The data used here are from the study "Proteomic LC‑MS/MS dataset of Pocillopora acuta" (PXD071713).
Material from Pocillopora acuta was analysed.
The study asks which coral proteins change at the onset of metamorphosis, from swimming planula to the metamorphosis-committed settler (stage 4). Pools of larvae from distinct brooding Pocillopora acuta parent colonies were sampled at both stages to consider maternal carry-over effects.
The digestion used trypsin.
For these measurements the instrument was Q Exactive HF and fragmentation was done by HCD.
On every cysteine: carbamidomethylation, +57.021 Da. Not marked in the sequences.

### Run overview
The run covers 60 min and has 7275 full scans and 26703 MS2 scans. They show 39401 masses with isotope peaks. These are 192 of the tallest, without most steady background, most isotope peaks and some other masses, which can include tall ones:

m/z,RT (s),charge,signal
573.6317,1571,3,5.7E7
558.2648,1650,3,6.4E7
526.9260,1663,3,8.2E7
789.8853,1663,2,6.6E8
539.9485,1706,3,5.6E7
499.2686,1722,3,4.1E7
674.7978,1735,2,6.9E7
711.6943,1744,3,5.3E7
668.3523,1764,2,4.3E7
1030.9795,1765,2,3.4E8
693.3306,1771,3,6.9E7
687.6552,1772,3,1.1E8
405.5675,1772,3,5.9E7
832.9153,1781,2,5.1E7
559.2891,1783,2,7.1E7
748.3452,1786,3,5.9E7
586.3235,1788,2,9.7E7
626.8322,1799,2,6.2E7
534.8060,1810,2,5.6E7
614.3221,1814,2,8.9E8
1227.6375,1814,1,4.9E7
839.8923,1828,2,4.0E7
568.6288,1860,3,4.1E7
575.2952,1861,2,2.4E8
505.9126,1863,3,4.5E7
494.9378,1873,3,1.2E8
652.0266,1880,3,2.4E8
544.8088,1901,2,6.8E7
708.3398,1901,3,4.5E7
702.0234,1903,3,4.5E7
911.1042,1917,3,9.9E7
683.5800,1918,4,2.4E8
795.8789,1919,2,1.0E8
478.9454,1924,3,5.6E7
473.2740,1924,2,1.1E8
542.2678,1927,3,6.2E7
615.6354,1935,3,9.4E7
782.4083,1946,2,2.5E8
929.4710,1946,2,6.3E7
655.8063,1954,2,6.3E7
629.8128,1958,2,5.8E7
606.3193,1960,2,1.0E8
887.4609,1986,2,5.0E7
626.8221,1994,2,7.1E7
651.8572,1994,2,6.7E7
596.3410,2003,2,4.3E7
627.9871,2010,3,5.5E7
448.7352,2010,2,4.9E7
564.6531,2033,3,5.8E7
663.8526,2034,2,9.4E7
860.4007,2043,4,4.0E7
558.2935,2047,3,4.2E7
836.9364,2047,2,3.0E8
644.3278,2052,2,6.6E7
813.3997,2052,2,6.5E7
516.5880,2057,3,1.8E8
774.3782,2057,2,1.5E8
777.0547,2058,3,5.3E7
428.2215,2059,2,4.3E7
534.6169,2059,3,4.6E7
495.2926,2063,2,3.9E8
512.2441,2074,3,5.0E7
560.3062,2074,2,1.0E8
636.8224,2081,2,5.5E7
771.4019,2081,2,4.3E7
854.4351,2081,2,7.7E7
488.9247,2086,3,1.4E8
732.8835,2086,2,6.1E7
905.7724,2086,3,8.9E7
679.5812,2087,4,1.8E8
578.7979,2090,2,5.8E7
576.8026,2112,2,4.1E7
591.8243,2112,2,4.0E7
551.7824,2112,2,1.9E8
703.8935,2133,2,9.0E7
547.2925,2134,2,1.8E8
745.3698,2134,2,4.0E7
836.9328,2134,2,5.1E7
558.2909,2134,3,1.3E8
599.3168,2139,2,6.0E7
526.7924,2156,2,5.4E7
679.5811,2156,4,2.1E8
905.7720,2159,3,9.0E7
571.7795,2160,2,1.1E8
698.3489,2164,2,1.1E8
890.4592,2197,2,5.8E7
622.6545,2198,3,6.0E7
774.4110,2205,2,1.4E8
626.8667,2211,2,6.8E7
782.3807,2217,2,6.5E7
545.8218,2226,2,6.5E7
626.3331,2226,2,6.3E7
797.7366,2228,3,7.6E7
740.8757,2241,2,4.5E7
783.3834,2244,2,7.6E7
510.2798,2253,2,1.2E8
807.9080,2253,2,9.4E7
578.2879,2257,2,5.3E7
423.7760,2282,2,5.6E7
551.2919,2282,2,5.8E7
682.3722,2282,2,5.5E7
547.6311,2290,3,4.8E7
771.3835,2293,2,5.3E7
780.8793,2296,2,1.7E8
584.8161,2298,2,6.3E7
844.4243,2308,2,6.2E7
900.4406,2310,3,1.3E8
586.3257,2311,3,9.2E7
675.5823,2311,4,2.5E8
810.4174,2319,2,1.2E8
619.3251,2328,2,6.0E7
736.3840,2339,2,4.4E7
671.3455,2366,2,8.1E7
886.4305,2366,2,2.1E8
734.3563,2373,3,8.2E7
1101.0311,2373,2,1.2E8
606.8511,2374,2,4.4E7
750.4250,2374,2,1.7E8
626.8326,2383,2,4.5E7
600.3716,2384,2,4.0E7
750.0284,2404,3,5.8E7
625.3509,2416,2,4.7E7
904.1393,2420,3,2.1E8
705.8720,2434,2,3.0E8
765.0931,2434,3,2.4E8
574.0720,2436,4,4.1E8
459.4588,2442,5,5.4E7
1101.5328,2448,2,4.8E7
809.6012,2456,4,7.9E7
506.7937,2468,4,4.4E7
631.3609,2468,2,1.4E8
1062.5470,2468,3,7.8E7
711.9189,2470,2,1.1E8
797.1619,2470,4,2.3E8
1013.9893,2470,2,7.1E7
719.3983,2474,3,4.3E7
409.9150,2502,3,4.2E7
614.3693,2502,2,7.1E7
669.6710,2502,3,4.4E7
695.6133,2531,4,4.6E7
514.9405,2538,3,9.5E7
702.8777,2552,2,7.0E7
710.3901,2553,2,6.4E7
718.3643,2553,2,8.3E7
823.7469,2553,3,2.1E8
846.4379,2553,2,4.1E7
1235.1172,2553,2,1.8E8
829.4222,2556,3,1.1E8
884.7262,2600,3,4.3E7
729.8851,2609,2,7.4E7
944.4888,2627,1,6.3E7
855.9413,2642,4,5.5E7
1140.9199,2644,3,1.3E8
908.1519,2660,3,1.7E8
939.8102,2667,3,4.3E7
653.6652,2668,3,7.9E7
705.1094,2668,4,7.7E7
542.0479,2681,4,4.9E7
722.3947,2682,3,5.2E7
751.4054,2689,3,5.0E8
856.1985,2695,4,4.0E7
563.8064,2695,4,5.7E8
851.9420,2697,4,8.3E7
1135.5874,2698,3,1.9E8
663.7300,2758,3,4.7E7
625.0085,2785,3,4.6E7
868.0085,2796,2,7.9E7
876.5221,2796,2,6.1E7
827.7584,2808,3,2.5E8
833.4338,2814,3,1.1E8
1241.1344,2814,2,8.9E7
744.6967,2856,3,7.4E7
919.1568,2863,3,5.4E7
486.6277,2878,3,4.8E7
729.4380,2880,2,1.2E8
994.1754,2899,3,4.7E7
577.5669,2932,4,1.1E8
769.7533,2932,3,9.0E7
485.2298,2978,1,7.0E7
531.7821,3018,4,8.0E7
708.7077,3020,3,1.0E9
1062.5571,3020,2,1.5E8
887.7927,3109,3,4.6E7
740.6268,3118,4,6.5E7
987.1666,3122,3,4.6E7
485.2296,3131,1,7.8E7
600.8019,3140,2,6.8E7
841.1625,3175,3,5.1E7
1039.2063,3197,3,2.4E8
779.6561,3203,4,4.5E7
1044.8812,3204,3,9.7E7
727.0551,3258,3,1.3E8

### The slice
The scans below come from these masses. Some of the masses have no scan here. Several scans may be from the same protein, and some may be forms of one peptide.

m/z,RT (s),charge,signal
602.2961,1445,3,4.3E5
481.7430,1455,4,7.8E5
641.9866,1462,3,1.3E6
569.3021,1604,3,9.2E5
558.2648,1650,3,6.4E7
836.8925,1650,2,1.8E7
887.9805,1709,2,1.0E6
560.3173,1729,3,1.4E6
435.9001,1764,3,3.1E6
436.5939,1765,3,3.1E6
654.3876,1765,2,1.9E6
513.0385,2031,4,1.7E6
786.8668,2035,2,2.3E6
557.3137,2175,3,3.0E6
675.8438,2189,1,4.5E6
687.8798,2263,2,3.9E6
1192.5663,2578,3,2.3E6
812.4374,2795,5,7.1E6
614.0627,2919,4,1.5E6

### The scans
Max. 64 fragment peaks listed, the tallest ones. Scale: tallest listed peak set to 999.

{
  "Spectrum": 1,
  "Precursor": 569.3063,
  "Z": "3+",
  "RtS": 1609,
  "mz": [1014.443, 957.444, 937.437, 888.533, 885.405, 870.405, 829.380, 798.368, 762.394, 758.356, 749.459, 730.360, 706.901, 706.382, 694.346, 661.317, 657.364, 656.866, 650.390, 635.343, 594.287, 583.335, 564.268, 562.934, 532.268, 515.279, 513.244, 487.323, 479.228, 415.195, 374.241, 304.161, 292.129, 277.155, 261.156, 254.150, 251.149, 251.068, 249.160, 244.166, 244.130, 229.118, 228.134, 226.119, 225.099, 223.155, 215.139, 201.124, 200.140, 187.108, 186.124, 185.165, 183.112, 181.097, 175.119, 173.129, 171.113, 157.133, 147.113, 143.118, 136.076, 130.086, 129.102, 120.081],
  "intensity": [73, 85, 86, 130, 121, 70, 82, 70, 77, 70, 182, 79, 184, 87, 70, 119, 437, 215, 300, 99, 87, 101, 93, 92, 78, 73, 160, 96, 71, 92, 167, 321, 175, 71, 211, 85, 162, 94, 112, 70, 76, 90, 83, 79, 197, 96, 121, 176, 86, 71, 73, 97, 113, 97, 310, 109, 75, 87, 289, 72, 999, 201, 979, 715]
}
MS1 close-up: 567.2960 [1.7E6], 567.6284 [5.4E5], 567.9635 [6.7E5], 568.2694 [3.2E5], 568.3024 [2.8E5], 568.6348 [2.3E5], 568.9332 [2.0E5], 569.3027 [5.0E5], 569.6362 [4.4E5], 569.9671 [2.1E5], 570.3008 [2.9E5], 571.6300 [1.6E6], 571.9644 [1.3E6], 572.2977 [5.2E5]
Rank 1: SHKEFEAQVYILNK (confidence 0.90)
Source protein: Elongation factor Tu (PMEA_00002733, A0AAU9WCM2, Pocillopora meandrina)
Fragment assignments: 120.08 is imm F; 129.10 is y1-H2O+; 130.09 is y1-NH3+; 136.08 is imm Y; 147.11 is y1+; 225.10 is b2+; 244.13 is y2-NH3+; 244.17 is y4++; 261.16 is y2+; 374.24 is y3+; 415.20 is b7++; 479.23 is b8++; 487.32 is y4+; 650.39 is y5+; 749.46 is y6+; 758.36 is b6+; 829.38 is b7+; 957.44 is b8+

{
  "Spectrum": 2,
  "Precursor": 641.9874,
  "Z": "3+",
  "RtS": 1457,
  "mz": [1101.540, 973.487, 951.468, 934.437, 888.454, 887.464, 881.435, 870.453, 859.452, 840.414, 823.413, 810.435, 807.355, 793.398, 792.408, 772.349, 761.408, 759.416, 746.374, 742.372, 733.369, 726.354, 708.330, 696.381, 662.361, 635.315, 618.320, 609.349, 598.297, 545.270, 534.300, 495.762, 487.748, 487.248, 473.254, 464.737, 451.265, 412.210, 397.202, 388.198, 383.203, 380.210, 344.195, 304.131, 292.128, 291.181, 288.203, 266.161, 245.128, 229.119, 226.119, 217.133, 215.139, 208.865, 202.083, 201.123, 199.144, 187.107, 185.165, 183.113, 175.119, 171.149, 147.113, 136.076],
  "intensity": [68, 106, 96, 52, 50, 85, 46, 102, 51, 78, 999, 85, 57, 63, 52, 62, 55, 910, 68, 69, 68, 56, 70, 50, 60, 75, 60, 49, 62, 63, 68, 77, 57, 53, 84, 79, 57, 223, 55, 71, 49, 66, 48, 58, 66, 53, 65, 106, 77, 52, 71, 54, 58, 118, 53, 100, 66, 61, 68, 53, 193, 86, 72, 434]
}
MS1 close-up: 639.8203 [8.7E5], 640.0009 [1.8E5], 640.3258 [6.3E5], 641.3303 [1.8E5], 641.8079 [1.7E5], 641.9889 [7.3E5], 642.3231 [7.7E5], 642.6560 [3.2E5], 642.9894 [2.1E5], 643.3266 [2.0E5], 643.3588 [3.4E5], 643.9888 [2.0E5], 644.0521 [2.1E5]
Rank 1: HKPFVSNYQPQM[+15.9949]YIR (confidence 0.99)
Source protein: Elongation factor Tu (PMEA_00002733, A0AAU9WCM2, Pocillopora meandrina)
Fragment assignments: 136.08 is imm Y; 175.12 is y1+; 187.11 is VS internal; 202.08 is SN internal; 217.13 is PF-CO internal; 226.12 is QP internal; 245.13 is PF internal; 266.16 is b2+; 288.20 is y2+; 292.13 is YQ internal; 344.20 is PFV internal; 380.21 is y6-CH4SO++; 397.20 is b7-NH3++; 412.21 is y6++; 451.27 is y3+; 487.25 is b8++; 487.75 is b8++ 13C; 534.30 is y4-CH4SO+; 545.27 is PFVSN internal; 598.30 is y4+; 609.35 is b5+; 662.36 is y5-CH4SO+; 696.38 is b6+; 708.33 is PFVSNY internal; 726.35 is y5+; 759.42 is y6-CH4SO+; 792.41 is b7-H2O+; 793.40 is b7-NH3+; 823.41 is y6+; 934.44 is y7-NH3+; 951.47 is y7+; 973.49 is b8+; 1101.54 is b9+

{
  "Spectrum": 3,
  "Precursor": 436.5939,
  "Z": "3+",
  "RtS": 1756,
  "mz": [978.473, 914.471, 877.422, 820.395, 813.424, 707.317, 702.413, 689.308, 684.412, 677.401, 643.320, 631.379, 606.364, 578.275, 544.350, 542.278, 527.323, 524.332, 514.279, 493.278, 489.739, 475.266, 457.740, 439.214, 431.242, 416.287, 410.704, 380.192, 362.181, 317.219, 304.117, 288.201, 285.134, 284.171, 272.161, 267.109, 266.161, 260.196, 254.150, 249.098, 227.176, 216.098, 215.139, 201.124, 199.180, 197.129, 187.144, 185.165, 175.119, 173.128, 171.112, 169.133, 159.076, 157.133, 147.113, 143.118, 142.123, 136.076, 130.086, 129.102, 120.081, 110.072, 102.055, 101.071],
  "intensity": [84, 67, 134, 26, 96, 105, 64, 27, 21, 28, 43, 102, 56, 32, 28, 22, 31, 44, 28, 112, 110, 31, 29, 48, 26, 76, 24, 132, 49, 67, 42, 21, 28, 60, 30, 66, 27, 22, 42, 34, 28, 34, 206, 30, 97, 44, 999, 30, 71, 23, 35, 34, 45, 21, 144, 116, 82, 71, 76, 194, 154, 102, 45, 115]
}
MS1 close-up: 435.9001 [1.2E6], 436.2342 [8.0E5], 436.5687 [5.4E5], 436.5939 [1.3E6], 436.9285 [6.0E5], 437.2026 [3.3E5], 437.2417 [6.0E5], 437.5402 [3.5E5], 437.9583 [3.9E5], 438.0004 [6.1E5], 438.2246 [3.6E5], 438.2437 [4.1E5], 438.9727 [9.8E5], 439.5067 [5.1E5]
Rank 1: EHLLLASQVGIK (confidence 0.99)
Source protein: Elongation factor Tu (PMEA_00002733, A0AAU9WCM2, Pocillopora meandrina)
Fragment assignments: 101.07 is imm Q; 102.06 is a1+; 110.07 is imm H; 129.10 is y1-H2O+; 130.09 is y1-NH3+; 147.11 is y1+; 249.10 is b2-H2O+; 254.15 is LAS-H2O internal; 260.20 is y2+; 267.11 is b2+; 272.16 is LAS internal; 317.22 is y3+; 362.18 is b3-H2O+; 380.19 is b3+; 416.29 is y4+; 475.27 is b4-H2O+; 493.28 is b4+; 527.32 is y5-NH3+; 544.35 is y5+; 606.36 is b5+; 631.38 is y6+; 677.40 is b6+; 684.41 is y7-H2O+; 702.41 is y7+
Likely interfering peptide: TIITGIEM[+15.9949]FHK [z=3] - 215.14 is b2+; 284.17 is y2+; 431.24 is y3+; 578.28 is y4+; 707.32 is y5+; 877.42 is y7+; 978.47 is y8+

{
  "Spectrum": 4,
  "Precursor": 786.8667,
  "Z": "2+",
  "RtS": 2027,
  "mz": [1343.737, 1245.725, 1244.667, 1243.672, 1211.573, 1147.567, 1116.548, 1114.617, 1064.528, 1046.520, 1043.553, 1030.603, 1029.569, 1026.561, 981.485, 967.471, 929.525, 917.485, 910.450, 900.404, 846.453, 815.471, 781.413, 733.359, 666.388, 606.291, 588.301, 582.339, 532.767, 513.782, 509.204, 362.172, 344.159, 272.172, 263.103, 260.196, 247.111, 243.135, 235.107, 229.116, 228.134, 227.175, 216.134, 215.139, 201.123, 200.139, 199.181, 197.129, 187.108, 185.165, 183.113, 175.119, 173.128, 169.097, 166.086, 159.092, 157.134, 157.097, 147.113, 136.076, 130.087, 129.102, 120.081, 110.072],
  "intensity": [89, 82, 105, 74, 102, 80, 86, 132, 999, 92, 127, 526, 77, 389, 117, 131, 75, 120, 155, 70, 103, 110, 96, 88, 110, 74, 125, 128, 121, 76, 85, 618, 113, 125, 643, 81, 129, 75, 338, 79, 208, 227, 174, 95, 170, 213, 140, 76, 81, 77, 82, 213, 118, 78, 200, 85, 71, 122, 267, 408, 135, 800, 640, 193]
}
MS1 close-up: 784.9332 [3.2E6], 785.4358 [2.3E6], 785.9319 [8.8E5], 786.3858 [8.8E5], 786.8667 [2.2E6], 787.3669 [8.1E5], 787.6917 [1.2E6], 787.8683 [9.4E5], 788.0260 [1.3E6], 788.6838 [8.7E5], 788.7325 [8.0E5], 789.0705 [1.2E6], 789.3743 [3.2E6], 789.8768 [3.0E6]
Rank 1: DFVM[+15.9949]PGEDASFTIK (confidence 0.99)
Source protein: Elongation factor Tu (PMEA_00002733, A0AAU9WCM2, Pocillopora meandrina)
Fragment assignments: 120.08 is imm F; 129.10 is y1-H2O+; 130.09 is y1-NH3+; 147.11 is y1+; 197.13 is TI-H2O internal; 215.14 is TI internal; 235.11 is a2+; 247.11 is VM[+15.9949] internal; 260.20 is y2+; 263.10 is b2+; 344.16 is b3-H2O+; 362.17 is b3+; 509.20 is b4+; 532.77 is y10++; 606.29 is y11++; 666.39 is y6+; 781.41 is y7+; 910.45 is y8+; 967.47 is y9+; 1046.52 is y10-H2O+; 1064.53 is y10+; 1147.57 is y11-CH4SO+; 1211.57 is y11+

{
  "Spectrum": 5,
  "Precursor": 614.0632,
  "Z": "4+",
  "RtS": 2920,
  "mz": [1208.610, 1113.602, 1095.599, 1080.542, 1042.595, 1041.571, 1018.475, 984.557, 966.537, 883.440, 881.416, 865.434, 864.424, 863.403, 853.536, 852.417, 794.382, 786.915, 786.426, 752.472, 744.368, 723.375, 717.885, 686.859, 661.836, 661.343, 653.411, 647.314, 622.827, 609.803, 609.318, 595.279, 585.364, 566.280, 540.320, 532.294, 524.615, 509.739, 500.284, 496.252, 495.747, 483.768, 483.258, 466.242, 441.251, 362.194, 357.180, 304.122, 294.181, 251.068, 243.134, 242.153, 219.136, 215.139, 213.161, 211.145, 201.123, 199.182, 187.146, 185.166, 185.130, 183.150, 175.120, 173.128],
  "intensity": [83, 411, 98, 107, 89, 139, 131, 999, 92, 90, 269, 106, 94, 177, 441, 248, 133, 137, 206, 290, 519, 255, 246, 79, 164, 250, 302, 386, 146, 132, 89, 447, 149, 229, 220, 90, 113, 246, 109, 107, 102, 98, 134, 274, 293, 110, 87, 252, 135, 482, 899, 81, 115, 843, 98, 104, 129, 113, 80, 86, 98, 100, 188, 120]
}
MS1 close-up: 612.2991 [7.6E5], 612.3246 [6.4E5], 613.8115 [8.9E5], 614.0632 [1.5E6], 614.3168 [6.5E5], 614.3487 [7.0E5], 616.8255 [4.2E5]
Rank 1: IRFDDFSHLLQDLEKEYQR as its M+1 isotope (confidence 0.99)
Source protein: EF-hand domain-containing protein (PMEA_00012634, A0AAU9WVG2, Pocillopora meandrina)
Fragment assignments: 175.12 is y1+; 357.18 is LQD internal; 362.19 is y5++; 466.24 is y3+; 483.26 is y7++; 509.74 is b8++; 524.62 is y12+++; 532.29 is b4+; 566.28 is b9++; 595.28 is y4+; 609.32 is precursor-H2O++++; 622.83 is b10++; 647.31 is b5+; 661.34 is y10++; 686.86 is b11++; 717.89 is y11++; 723.38 is y5+; 744.37 is b12++; 786.43 is y12++; 794.38 is b6+; 852.42 is y6+; 863.40 is b7-H2O+; 865.43 is b14++; 881.42 is b7+; 1018.48 is b8+; 1080.54 is y8+; 1208.61 is y9+

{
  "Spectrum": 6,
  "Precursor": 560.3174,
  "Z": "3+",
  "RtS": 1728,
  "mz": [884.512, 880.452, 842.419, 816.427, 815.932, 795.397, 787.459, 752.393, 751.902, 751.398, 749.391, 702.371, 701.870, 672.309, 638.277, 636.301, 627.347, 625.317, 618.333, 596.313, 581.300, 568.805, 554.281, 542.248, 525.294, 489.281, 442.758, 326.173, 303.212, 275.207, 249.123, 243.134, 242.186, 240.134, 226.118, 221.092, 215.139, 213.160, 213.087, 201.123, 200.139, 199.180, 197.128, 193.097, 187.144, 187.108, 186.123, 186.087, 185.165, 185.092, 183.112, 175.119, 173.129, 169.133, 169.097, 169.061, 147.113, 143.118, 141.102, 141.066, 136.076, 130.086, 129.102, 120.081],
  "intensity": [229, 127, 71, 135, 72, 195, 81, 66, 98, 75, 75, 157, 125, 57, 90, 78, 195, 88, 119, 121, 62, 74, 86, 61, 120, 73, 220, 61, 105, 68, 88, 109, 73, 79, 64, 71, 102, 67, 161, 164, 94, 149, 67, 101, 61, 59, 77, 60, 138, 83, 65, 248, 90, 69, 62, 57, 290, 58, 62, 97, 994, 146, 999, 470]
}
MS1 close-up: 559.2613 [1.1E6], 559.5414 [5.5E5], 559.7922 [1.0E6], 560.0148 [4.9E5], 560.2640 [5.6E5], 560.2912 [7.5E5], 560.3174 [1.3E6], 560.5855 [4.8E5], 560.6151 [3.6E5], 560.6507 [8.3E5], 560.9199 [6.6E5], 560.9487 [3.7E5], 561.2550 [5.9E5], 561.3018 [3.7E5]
Rank 1: LKAENAPAPDLEVAIK (confidence 0.90)
Source protein: Glycine--tRNA ligase (pdam_00008406, A0A3M6TVV1, Pocillopora damicornis)
Fragment assignments: 129.10 is y1-H2O+; 130.09 is y1-NH3+; 147.11 is y1+; 242.19 is b2+; 442.76 is y8++; 625.32 is b12++; 627.35 is b6+; 701.87 is b14-NH3++; 702.37 is b14-NH3++ 13C; 787.46 is y7+; 884.51 is y8+

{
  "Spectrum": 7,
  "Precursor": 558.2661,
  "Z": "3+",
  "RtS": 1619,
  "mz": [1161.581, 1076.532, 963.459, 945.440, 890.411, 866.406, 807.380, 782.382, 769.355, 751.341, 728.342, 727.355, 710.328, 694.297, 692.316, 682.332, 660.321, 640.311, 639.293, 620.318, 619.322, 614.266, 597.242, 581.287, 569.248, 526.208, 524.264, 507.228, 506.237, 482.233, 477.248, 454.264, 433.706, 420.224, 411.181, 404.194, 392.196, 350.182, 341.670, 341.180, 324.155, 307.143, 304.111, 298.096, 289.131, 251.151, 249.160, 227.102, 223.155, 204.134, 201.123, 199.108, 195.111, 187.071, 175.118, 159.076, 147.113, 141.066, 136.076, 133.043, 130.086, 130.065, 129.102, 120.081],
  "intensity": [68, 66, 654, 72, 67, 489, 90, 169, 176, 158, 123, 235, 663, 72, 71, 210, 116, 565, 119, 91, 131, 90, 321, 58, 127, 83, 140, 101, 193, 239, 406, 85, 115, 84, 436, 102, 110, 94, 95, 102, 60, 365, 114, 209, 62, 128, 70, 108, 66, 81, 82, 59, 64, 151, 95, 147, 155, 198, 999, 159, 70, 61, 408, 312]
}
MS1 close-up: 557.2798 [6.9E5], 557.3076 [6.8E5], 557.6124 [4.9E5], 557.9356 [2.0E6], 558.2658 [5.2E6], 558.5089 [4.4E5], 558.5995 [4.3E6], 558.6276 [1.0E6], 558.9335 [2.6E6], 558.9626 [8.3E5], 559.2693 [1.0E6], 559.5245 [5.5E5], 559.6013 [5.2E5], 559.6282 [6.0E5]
Rank 1: FQHSNIYYINGMGK as its M+1 isotope (confidence 0.90)
Source protein: Protein DD3-3 (pdam_00003549, A0A3M6V6G1, Pocillopora damicornis)
Fragment assignments: 120.08 is imm F; 129.10 is y1-H2O+; 130.09 is y1-NH3+; 136.08 is imm Y; 147.11 is y1+; 204.13 is y2+; 392.20 is y4+; 506.24 is y5+; 597.24 is b5-NH3+; 614.27 is b5+; 619.32 is y6+; 710.33 is b6-NH3+; 727.36 is b6+; 782.38 is y7+; 890.41 is b7+; 945.44 is y8+

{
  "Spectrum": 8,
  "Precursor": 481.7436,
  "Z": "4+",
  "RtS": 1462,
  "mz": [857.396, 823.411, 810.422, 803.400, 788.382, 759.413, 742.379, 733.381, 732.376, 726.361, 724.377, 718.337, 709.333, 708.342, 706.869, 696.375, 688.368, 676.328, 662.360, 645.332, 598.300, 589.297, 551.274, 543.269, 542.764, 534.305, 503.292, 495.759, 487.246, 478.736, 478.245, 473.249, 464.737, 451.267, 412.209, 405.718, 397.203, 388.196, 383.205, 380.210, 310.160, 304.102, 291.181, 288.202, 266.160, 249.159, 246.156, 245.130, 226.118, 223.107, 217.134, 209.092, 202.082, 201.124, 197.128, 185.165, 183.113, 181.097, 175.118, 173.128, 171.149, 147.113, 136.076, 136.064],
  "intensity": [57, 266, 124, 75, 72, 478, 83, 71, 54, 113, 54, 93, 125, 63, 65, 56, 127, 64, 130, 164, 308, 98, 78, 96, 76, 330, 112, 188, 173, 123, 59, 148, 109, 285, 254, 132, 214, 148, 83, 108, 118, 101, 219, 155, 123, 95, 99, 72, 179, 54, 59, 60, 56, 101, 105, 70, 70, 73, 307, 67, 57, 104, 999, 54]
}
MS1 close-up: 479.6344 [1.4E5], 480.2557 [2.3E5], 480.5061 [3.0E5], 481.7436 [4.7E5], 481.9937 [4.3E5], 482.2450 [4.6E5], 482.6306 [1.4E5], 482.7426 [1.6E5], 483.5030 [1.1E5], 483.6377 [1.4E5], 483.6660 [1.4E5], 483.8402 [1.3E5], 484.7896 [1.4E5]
Same neutral mass as scan 2, in a different charge state and at about the same time. Shared peaks include scan 2's b8++, y1+, y2+, y3+, y4+, y5+, y6+ and y6++.
Rank 1: HKPFVSNYQPQM[+15.9949]YIR (confidence 0.99)
Source protein: Elongation factor Tu (PMEA_00002733, A0AAU9WCM2, Pocillopora meandrina)
Fragment assignments: 136.08 is imm Y; 175.12 is y1+; 202.08 is SN internal; 217.13 is PF-CO internal; 226.12 is QP internal; 245.13 is PF internal; 266.16 is b2+; 288.20 is y2+; 380.21 is y6-CH4SO++; 397.20 is b7-NH3++; 405.72 is b7++; 412.21 is y6++; 451.27 is y3+; 478.25 is b8-H2O++; 478.74 is b8-NH3++; 487.25 is b8++; 534.31 is y4-CH4SO+; 542.76 is b9-NH3++; 543.27 is b9-NH3++ 13C; 551.27 is b9++; 598.30 is y4+; 662.36 is y5-CH4SO+; 696.38 is b6+; 709.33 is y5-NH3+; 726.36 is y5+; 759.41 is y6-CH4SO+; 810.42 is b7+; 823.41 is y6+

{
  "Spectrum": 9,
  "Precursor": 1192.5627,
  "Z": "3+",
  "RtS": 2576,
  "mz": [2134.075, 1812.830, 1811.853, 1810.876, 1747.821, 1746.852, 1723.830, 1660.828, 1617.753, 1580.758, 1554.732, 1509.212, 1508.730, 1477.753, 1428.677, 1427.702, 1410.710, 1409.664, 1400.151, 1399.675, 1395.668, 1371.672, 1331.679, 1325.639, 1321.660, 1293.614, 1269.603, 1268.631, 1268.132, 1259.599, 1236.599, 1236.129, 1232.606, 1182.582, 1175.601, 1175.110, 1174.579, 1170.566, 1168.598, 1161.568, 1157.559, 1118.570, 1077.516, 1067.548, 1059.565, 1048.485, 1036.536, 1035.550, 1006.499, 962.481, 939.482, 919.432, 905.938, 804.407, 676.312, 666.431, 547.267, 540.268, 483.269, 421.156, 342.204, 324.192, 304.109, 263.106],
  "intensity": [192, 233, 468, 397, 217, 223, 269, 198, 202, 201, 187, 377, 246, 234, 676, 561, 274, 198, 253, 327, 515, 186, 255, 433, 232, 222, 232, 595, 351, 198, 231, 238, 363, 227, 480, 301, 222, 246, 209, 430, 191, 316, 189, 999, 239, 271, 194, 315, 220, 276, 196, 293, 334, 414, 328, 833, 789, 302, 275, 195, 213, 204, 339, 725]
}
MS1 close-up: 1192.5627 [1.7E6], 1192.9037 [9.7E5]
Rank 1: EVLSEYGFDGENTPIISGSALYALEDKEPAM[+15.9949]GR as its M+1 isotope (confidence 0.95)
Source protein: Elongation factor Tu (PMEA_00002733, A0AAU9WCM2, Pocillopora meandrina)
Fragment assignments: 263.11 is FD internal; 324.19 is b3-H2O+; 342.20 is b3+; 483.27 is y5-CH4SO+; 540.27 is b5-H2O+; 547.27 is y5+; 676.31 is y6+; 804.41 is y7+; 905.94 is y17++; 919.43 is y8+; 962.48 is y18++; 1035.55 is y20-CH4SO++; 1048.49 is y9+; 1067.55 is y20++; 1161.57 is y10+; 1168.60 is y11-CH4SO+; 1175.11 is y22++; 1232.61 is y11+; 1236.13 is y24-CH4SO++; 1259.60 is y24-NH3++; 1268.13 is y24++; 1268.63 is y24++ 13C; 1325.64 is y25++; 1395.67 is y12+; 1427.70 is y27++; 1508.73 is y13+; 1509.21 is y28++; 1554.73 is b29-NH3++; 1723.83 is y16+; 1746.85 is b16-H2O+; 1747.82 is b16-NH3+; 1810.88 is y17+; 2134.08 is y20+

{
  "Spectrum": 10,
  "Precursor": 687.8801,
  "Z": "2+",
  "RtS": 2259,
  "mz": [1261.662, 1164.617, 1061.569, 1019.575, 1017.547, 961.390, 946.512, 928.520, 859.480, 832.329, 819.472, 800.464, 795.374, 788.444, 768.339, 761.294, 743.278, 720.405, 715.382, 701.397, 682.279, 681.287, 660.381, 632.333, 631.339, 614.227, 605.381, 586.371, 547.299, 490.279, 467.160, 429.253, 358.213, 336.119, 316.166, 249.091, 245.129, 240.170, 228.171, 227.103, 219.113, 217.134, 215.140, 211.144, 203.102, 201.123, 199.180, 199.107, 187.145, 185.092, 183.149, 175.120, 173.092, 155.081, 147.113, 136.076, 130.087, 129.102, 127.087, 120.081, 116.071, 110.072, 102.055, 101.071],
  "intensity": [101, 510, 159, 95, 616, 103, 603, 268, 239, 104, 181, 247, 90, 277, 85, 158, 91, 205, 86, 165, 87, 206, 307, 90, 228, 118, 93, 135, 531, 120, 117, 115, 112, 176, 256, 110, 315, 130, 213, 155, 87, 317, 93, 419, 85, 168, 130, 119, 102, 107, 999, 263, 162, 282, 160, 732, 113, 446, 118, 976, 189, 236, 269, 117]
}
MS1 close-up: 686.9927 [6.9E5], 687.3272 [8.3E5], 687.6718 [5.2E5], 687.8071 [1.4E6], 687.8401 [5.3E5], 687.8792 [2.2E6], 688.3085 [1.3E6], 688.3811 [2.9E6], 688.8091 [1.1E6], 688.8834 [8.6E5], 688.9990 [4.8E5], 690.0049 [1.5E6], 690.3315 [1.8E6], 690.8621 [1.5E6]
Rank 1: LPFASAQIGPAFR (confidence 0.99)
Source protein: Glycine--tRNA ligase (pdam_00008406, A0A3M6TVV1, Pocillopora damicornis)
Fragment assignments: 101.07 is imm Q; 120.08 is imm F; 127.09 is GP-CO internal; 155.08 is GP internal; 175.12 is y1+; 183.15 is a2+; 211.14 is b2+; 217.13 is PF-CO internal; 219.11 is FA internal; 245.13 is PF internal; 316.17 is PFA internal; 358.21 is b3+; 429.25 is b4+; 490.28 is y4+; 547.30 is y5+; 631.34 is y12++; 660.38 is y6+; 715.38 is b7+; 788.44 is y7+; 859.48 is y8+; 946.51 is y9+; 1017.55 is y10+; 1164.62 is y11+; 1261.66 is y12+

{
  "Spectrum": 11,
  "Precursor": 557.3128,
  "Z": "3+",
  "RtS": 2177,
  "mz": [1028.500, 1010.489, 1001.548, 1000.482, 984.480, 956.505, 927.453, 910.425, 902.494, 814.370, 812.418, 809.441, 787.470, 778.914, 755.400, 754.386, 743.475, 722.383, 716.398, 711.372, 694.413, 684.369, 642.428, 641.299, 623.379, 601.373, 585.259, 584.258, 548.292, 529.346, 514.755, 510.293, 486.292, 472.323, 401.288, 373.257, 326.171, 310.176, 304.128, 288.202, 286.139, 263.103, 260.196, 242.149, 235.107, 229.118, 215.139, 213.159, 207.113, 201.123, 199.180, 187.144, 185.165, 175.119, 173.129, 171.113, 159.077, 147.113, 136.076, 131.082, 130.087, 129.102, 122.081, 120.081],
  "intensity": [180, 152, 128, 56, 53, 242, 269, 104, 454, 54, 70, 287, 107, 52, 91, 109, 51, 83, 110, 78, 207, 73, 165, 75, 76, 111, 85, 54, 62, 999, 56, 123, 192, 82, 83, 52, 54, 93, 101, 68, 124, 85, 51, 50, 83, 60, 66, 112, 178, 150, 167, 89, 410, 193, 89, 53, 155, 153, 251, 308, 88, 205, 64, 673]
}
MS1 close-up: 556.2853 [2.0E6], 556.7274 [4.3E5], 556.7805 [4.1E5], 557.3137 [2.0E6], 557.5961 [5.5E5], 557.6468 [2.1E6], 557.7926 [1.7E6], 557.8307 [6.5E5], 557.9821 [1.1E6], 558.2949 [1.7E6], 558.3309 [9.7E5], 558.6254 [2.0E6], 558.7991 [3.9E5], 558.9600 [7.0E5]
Rank 1: LLDRGEAGDTLGALLR (confidence 0.99)
Source protein: Elongation factor Tu (PMEA_00002733, A0AAU9WCM2, Pocillopora meandrina)
Fragment assignments: 175.12 is y1+; 199.18 is a2+; 242.15 is LGA internal; 288.20 is y2+; 401.29 is y3+; 472.32 is y4+; 514.76 is b10++; 529.35 is y5+; 642.43 is y6+; 684.37 is b6+; 722.38 is y14++; 743.48 is y7+; 755.40 is b7+; 778.91 is y15++; 812.42 is b8+; 910.43 is b9-NH3+; 927.45 is b9+; 1010.49 is b10-H2O+; 1028.50 is b10+

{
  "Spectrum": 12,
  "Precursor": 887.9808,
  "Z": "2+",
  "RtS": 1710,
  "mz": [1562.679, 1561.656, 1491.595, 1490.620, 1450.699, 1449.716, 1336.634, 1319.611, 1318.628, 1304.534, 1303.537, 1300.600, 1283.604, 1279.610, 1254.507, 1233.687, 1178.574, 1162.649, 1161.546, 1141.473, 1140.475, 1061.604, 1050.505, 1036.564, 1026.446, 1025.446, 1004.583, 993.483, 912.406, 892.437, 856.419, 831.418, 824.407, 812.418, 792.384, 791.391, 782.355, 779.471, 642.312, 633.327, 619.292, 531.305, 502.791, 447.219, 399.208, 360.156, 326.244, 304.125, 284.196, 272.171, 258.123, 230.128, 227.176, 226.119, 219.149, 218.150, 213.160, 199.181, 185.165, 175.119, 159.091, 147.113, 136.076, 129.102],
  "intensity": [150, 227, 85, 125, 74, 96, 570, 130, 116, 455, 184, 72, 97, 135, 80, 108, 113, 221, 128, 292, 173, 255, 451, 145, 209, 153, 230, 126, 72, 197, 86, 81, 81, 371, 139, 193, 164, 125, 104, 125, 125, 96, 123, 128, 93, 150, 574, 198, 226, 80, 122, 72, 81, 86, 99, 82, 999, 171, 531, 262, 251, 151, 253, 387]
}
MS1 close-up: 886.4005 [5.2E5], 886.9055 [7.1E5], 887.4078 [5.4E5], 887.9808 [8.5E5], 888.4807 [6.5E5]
Rank 1: IVLIGTQGTTGTSVNDAK (confidence 0.99)
Source protein: ILEI/PANDER domain-containing protein (pdam_00008832, A0A3M6URZ4, Pocillopora damicornis)
Fragment assignments: 129.10 is y1-H2O+; 147.11 is y1+; 185.17 is a2+; 213.16 is b2+; 218.15 is y2+; 326.24 is b3+; 447.22 is y4+; 791.39 is y8+; 892.44 is y9+; 993.48 is y10+; 1050.51 is y11+; 1161.55 is y12-NH3+; 1178.57 is y12+; 1279.61 is y13+; 1318.63 is y14-H2O+; 1319.61 is y14-NH3+; 1336.63 is y14+; 1449.72 is y15+
Likely interfering peptide: IVAWYDNEYGYSHR [z=2] - 175.12 is y1+; 284.20 is b3+; 399.21 is y3+; 619.29 is y5+; 782.36 is y6+; 1025.45 is y8+; 1140.48 is y9+; 1303.54 is y10+

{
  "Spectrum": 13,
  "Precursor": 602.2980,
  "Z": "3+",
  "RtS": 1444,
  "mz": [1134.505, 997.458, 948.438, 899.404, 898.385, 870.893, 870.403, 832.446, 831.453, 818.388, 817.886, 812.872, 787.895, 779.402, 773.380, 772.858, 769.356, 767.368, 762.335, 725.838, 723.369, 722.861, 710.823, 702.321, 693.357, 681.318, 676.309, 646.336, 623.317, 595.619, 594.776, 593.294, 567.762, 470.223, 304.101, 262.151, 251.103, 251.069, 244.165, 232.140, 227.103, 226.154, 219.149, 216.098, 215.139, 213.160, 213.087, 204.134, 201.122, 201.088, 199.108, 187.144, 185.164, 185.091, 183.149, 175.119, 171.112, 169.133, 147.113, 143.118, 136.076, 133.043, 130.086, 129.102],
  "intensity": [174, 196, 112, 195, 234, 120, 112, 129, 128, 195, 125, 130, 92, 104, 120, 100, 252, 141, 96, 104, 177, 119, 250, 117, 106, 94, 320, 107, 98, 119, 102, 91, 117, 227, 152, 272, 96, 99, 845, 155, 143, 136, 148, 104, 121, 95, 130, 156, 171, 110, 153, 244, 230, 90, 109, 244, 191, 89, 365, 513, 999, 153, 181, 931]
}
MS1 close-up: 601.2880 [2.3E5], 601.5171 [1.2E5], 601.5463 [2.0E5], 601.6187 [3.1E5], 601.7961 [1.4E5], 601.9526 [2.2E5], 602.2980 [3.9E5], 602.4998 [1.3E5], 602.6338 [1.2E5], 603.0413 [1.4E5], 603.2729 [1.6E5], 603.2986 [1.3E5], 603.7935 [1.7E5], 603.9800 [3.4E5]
Rank 1: GITINTAHVEYQTDSR (confidence 0.99)
Source protein: Elongation factor Tu (PMEA_00002733, A0AAU9WCM2, Pocillopora meandrina)
Fragment assignments: 136.08 is imm Y; 143.12 is a2+; 171.11 is b2+; 175.12 is y1+; 244.17 is a3+; 262.15 is y2+; 567.76 is y9++; 594.78 is y10-NH3++; 702.32 is y12-NH3++; 710.82 is y12++; 767.37 is y13++; 769.36 is y6+; 817.89 is y14++; 818.39 is y14++ 13C; 898.39 is y7+; 997.46 is y8+; 1134.51 is y9+

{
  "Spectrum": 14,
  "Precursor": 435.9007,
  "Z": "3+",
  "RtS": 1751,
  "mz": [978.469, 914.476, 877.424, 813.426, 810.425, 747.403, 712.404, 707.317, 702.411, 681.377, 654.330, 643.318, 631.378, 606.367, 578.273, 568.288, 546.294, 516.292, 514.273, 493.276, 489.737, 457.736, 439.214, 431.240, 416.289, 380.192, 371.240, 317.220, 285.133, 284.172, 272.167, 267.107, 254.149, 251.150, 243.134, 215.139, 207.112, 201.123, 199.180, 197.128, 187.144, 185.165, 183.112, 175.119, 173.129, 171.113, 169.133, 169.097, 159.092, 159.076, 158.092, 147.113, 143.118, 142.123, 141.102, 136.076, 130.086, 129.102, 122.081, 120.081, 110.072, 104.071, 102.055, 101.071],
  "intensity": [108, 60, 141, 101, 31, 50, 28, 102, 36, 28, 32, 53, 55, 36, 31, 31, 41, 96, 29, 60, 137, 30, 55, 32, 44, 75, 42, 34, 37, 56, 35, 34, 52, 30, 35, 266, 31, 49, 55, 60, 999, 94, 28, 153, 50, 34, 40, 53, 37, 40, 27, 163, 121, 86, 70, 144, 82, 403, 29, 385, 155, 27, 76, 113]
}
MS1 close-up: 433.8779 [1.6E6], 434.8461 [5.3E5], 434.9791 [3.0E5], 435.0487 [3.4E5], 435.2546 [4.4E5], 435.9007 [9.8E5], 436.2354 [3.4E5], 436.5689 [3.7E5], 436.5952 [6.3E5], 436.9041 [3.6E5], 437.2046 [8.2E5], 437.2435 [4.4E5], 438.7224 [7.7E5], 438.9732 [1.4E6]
Rank 1: TIITGIEM[+15.9949]FHK (confidence 0.99)
Source protein: Elongation factor Tu (PMEA_00002733, A0AAU9WCM2, Pocillopora meandrina)
Fragment assignments: 102.06 is imm E; 110.07 is imm H; 120.08 is imm F; 129.10 is y1-H2O+; 130.09 is y1-NH3+; 143.12 is GI-CO internal; 147.11 is y1+; 159.08 is TG internal; 171.11 is GI internal; 187.14 is a2+; 197.13 is b2-H2O+; 215.14 is b2+; 243.13 is IE internal; 284.17 is y2+; 285.13 is FH internal; 431.24 is y3+; 439.21 is y7++; 457.74 is y8-CH4SO++; 489.74 is y8++; 514.27 is y4-CH4SO+; 578.27 is y4+; 643.32 is y5-CH4SO+; 707.32 is y5+; 813.43 is y7-CH4SO+; 877.42 is y7+; 914.48 is y8-CH4SO+; 978.47 is y8+
Likely interfering peptide: EHLLLASQVGIK [z=3] - 267.11 is b2+; 317.22 is y3+; 380.19 is b3+; 416.29 is y4+; 493.28 is b4+; 631.38 is y6+; 702.41 is y7+

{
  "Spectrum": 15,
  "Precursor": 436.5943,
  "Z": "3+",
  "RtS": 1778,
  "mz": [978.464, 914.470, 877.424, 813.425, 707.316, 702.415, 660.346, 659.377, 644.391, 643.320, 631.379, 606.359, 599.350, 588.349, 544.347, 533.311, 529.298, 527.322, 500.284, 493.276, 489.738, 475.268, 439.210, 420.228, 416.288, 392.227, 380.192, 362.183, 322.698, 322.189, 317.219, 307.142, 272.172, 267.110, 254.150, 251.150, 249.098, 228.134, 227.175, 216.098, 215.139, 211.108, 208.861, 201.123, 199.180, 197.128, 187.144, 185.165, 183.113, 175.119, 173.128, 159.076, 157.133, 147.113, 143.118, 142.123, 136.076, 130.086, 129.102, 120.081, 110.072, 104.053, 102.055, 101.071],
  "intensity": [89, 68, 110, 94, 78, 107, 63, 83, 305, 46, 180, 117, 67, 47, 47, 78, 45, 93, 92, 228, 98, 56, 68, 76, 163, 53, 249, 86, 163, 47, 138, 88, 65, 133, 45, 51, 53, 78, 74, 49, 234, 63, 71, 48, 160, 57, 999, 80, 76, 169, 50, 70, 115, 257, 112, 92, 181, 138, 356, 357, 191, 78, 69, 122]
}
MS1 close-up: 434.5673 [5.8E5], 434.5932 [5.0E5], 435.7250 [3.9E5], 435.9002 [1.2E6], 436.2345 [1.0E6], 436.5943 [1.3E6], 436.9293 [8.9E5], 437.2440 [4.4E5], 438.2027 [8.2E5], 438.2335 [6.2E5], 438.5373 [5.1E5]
Same precursor as scan 3 and at about the same time. Shared peaks include scan 3's b4+, b5+, y1+, y3+, y4+, y5+, y6+ and y7+.
Rank 1: EHLLLASQVGIK (confidence 0.99)
Source protein: Elongation factor Tu (PMEA_00002733, A0AAU9WCM2, Pocillopora meandrina)
Fragment assignments: 101.07 is imm Q; 102.06 is a1+; 110.07 is imm H; 129.10 is y1-H2O+; 130.09 is y1-NH3+; 147.11 is y1+; 249.10 is b2-H2O+; 267.11 is b2+; 317.22 is y3+; 362.18 is b3-H2O+; 380.19 is b3+; 416.29 is y4+; 475.27 is b4-H2O+; 493.28 is b4+; 527.32 is y5-NH3+; 544.35 is y5+; 588.35 is b5-H2O+; 606.36 is b5+; 631.38 is y6+; 702.42 is y7+

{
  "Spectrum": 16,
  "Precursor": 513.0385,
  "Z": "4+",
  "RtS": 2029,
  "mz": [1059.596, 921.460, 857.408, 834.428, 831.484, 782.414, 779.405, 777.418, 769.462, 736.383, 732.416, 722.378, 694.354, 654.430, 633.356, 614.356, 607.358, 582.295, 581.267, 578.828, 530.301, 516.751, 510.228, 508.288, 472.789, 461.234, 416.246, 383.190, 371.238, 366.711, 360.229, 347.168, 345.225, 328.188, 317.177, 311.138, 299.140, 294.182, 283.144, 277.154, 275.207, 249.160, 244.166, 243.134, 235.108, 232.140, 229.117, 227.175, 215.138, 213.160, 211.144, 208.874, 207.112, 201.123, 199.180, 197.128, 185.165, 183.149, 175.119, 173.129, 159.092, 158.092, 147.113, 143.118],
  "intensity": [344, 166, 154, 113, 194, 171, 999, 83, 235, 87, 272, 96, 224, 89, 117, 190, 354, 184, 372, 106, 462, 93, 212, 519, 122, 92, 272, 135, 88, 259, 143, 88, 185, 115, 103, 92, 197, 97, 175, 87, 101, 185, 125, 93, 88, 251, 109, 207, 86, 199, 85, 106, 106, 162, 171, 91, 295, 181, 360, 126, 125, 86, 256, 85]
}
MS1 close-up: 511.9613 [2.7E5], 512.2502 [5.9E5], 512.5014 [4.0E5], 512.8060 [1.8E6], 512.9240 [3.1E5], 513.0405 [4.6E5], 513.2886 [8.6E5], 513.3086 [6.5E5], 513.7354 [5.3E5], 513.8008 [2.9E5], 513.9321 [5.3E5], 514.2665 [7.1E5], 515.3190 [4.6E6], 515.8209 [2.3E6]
Rank 1: KPGHNVVVLDPIGDVYAVR as its M+1 isotope (confidence 0.99)
Source protein: ILEI/PANDER domain-containing protein (pdam_00008832, A0A3M6URZ4, Pocillopora damicornis)
Fragment assignments: 158.09 is y1-NH3+; 175.12 is y1+; 183.15 is PI-CO internal; 185.17 is VL-CO internal; 201.12 is LD-CO internal; 207.11 is YA-CO internal; 211.14 is PI internal; 213.16 is VL internal; 229.12 is LD internal; 235.11 is YA internal; 317.18 is b6++; 328.19 is VLD internal; 345.23 is y3+; 366.71 is b7++; 383.19 is DPIG internal; 416.25 is b8++; 472.79 is b9++; 508.29 is y4+; 530.30 is b10++; 578.83 is b11++; 607.36 is y5+; 722.38 is y6+; 732.42 is b7+; 779.41 is y7+; 831.48 is b8+; 1059.60 is b10+

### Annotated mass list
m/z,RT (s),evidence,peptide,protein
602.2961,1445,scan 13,GITINTAHVEYQTDSR,Elongation factor Tu (A0AAU9WCM2)
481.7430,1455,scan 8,HKPFVSNYQPQM[+15.9949]YIR,Elongation factor Tu (A0AAU9WCM2)
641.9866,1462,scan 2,HKPFVSNYQPQM[+15.9949]YIR,Elongation factor Tu (A0AAU9WCM2)
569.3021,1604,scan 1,SHKEFEAQVYILNK,Elongation factor Tu (A0AAU9WCM2)
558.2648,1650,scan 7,FQHSNIYYINGMGK as its M+1 isotope,Protein DD3-3 (A0A3M6V6G1)
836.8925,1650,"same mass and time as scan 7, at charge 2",FQHSNIYYINGMGK as its M+1 isotope,Protein DD3-3 (A0A3M6V6G1)
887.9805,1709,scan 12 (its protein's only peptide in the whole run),IVLIGTQGTTGTSVNDAK,ILEI/PANDER domain-containing protein (A0A3M6URZ4) (rests on one peptide)
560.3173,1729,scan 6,LKAENAPAPDLEVAIK,Glycine--tRNA ligase (A0A3M6TVV1)
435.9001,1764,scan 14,TIITGIEM[+15.9949]FHK,Elongation factor Tu (A0AAU9WCM2)
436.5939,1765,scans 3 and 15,EHLLLASQVGIK,Elongation factor Tu (A0AAU9WCM2)
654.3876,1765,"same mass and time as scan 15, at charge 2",EHLLLASQVGIK,Elongation factor Tu (A0AAU9WCM2)
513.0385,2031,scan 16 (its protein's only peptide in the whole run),KPGHNVVVLDPIGDVYAVR as its M+1 isotope,ILEI/PANDER domain-containing protein (A0A3M6URZ4) (rests on one peptide)
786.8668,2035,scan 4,DFVM[+15.9949]PGEDASFTIK,Elongation factor Tu (A0AAU9WCM2)
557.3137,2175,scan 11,LLDRGEAGDTLGALLR,Elongation factor Tu (A0AAU9WCM2)
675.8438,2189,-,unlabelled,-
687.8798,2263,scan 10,LPFASAQIGPAFR,Glycine--tRNA ligase (A0A3M6TVV1)
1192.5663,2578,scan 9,EVLSEYGFDGENTPIISGSALYALEDKEPAM[+15.9949]GR as its M+1 isotope,Elongation factor Tu (A0AAU9WCM2)
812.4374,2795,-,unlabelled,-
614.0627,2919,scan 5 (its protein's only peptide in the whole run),IRFDDFSHLLQDLEKEYQR as its M+1 isotope,EF-hand domain-containing protein (A0AAU9WVG2) (rests on one peptide)

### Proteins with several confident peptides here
- Scans 1, 2, 3, 4, 8, 9, 11, 13, 14 and 15: 8 peptides of Elongation factor Tu (PMEA_00002733, A0AAU9WCM2, Pocillopora meandrina). These scans cover residues 73-88, 131-142, 169-201, 269-295, 316-329, 335-349 and 364-377 of its 409 residues.
- Scans 6 and 10: 2 peptides of Glycine--tRNA ligase (pdam_00008406, A0A3M6TVV1, Pocillopora damicornis). These scans cover residues 89-104 and 327-339 of its 678 residues.
- Scans 12 and 16: 2 peptides of ILEI/PANDER domain-containing protein (pdam_00008832, A0A3M6URZ4, Pocillopora damicornis). These scans cover residues 650-668 and 851-868 of its 1215 residues.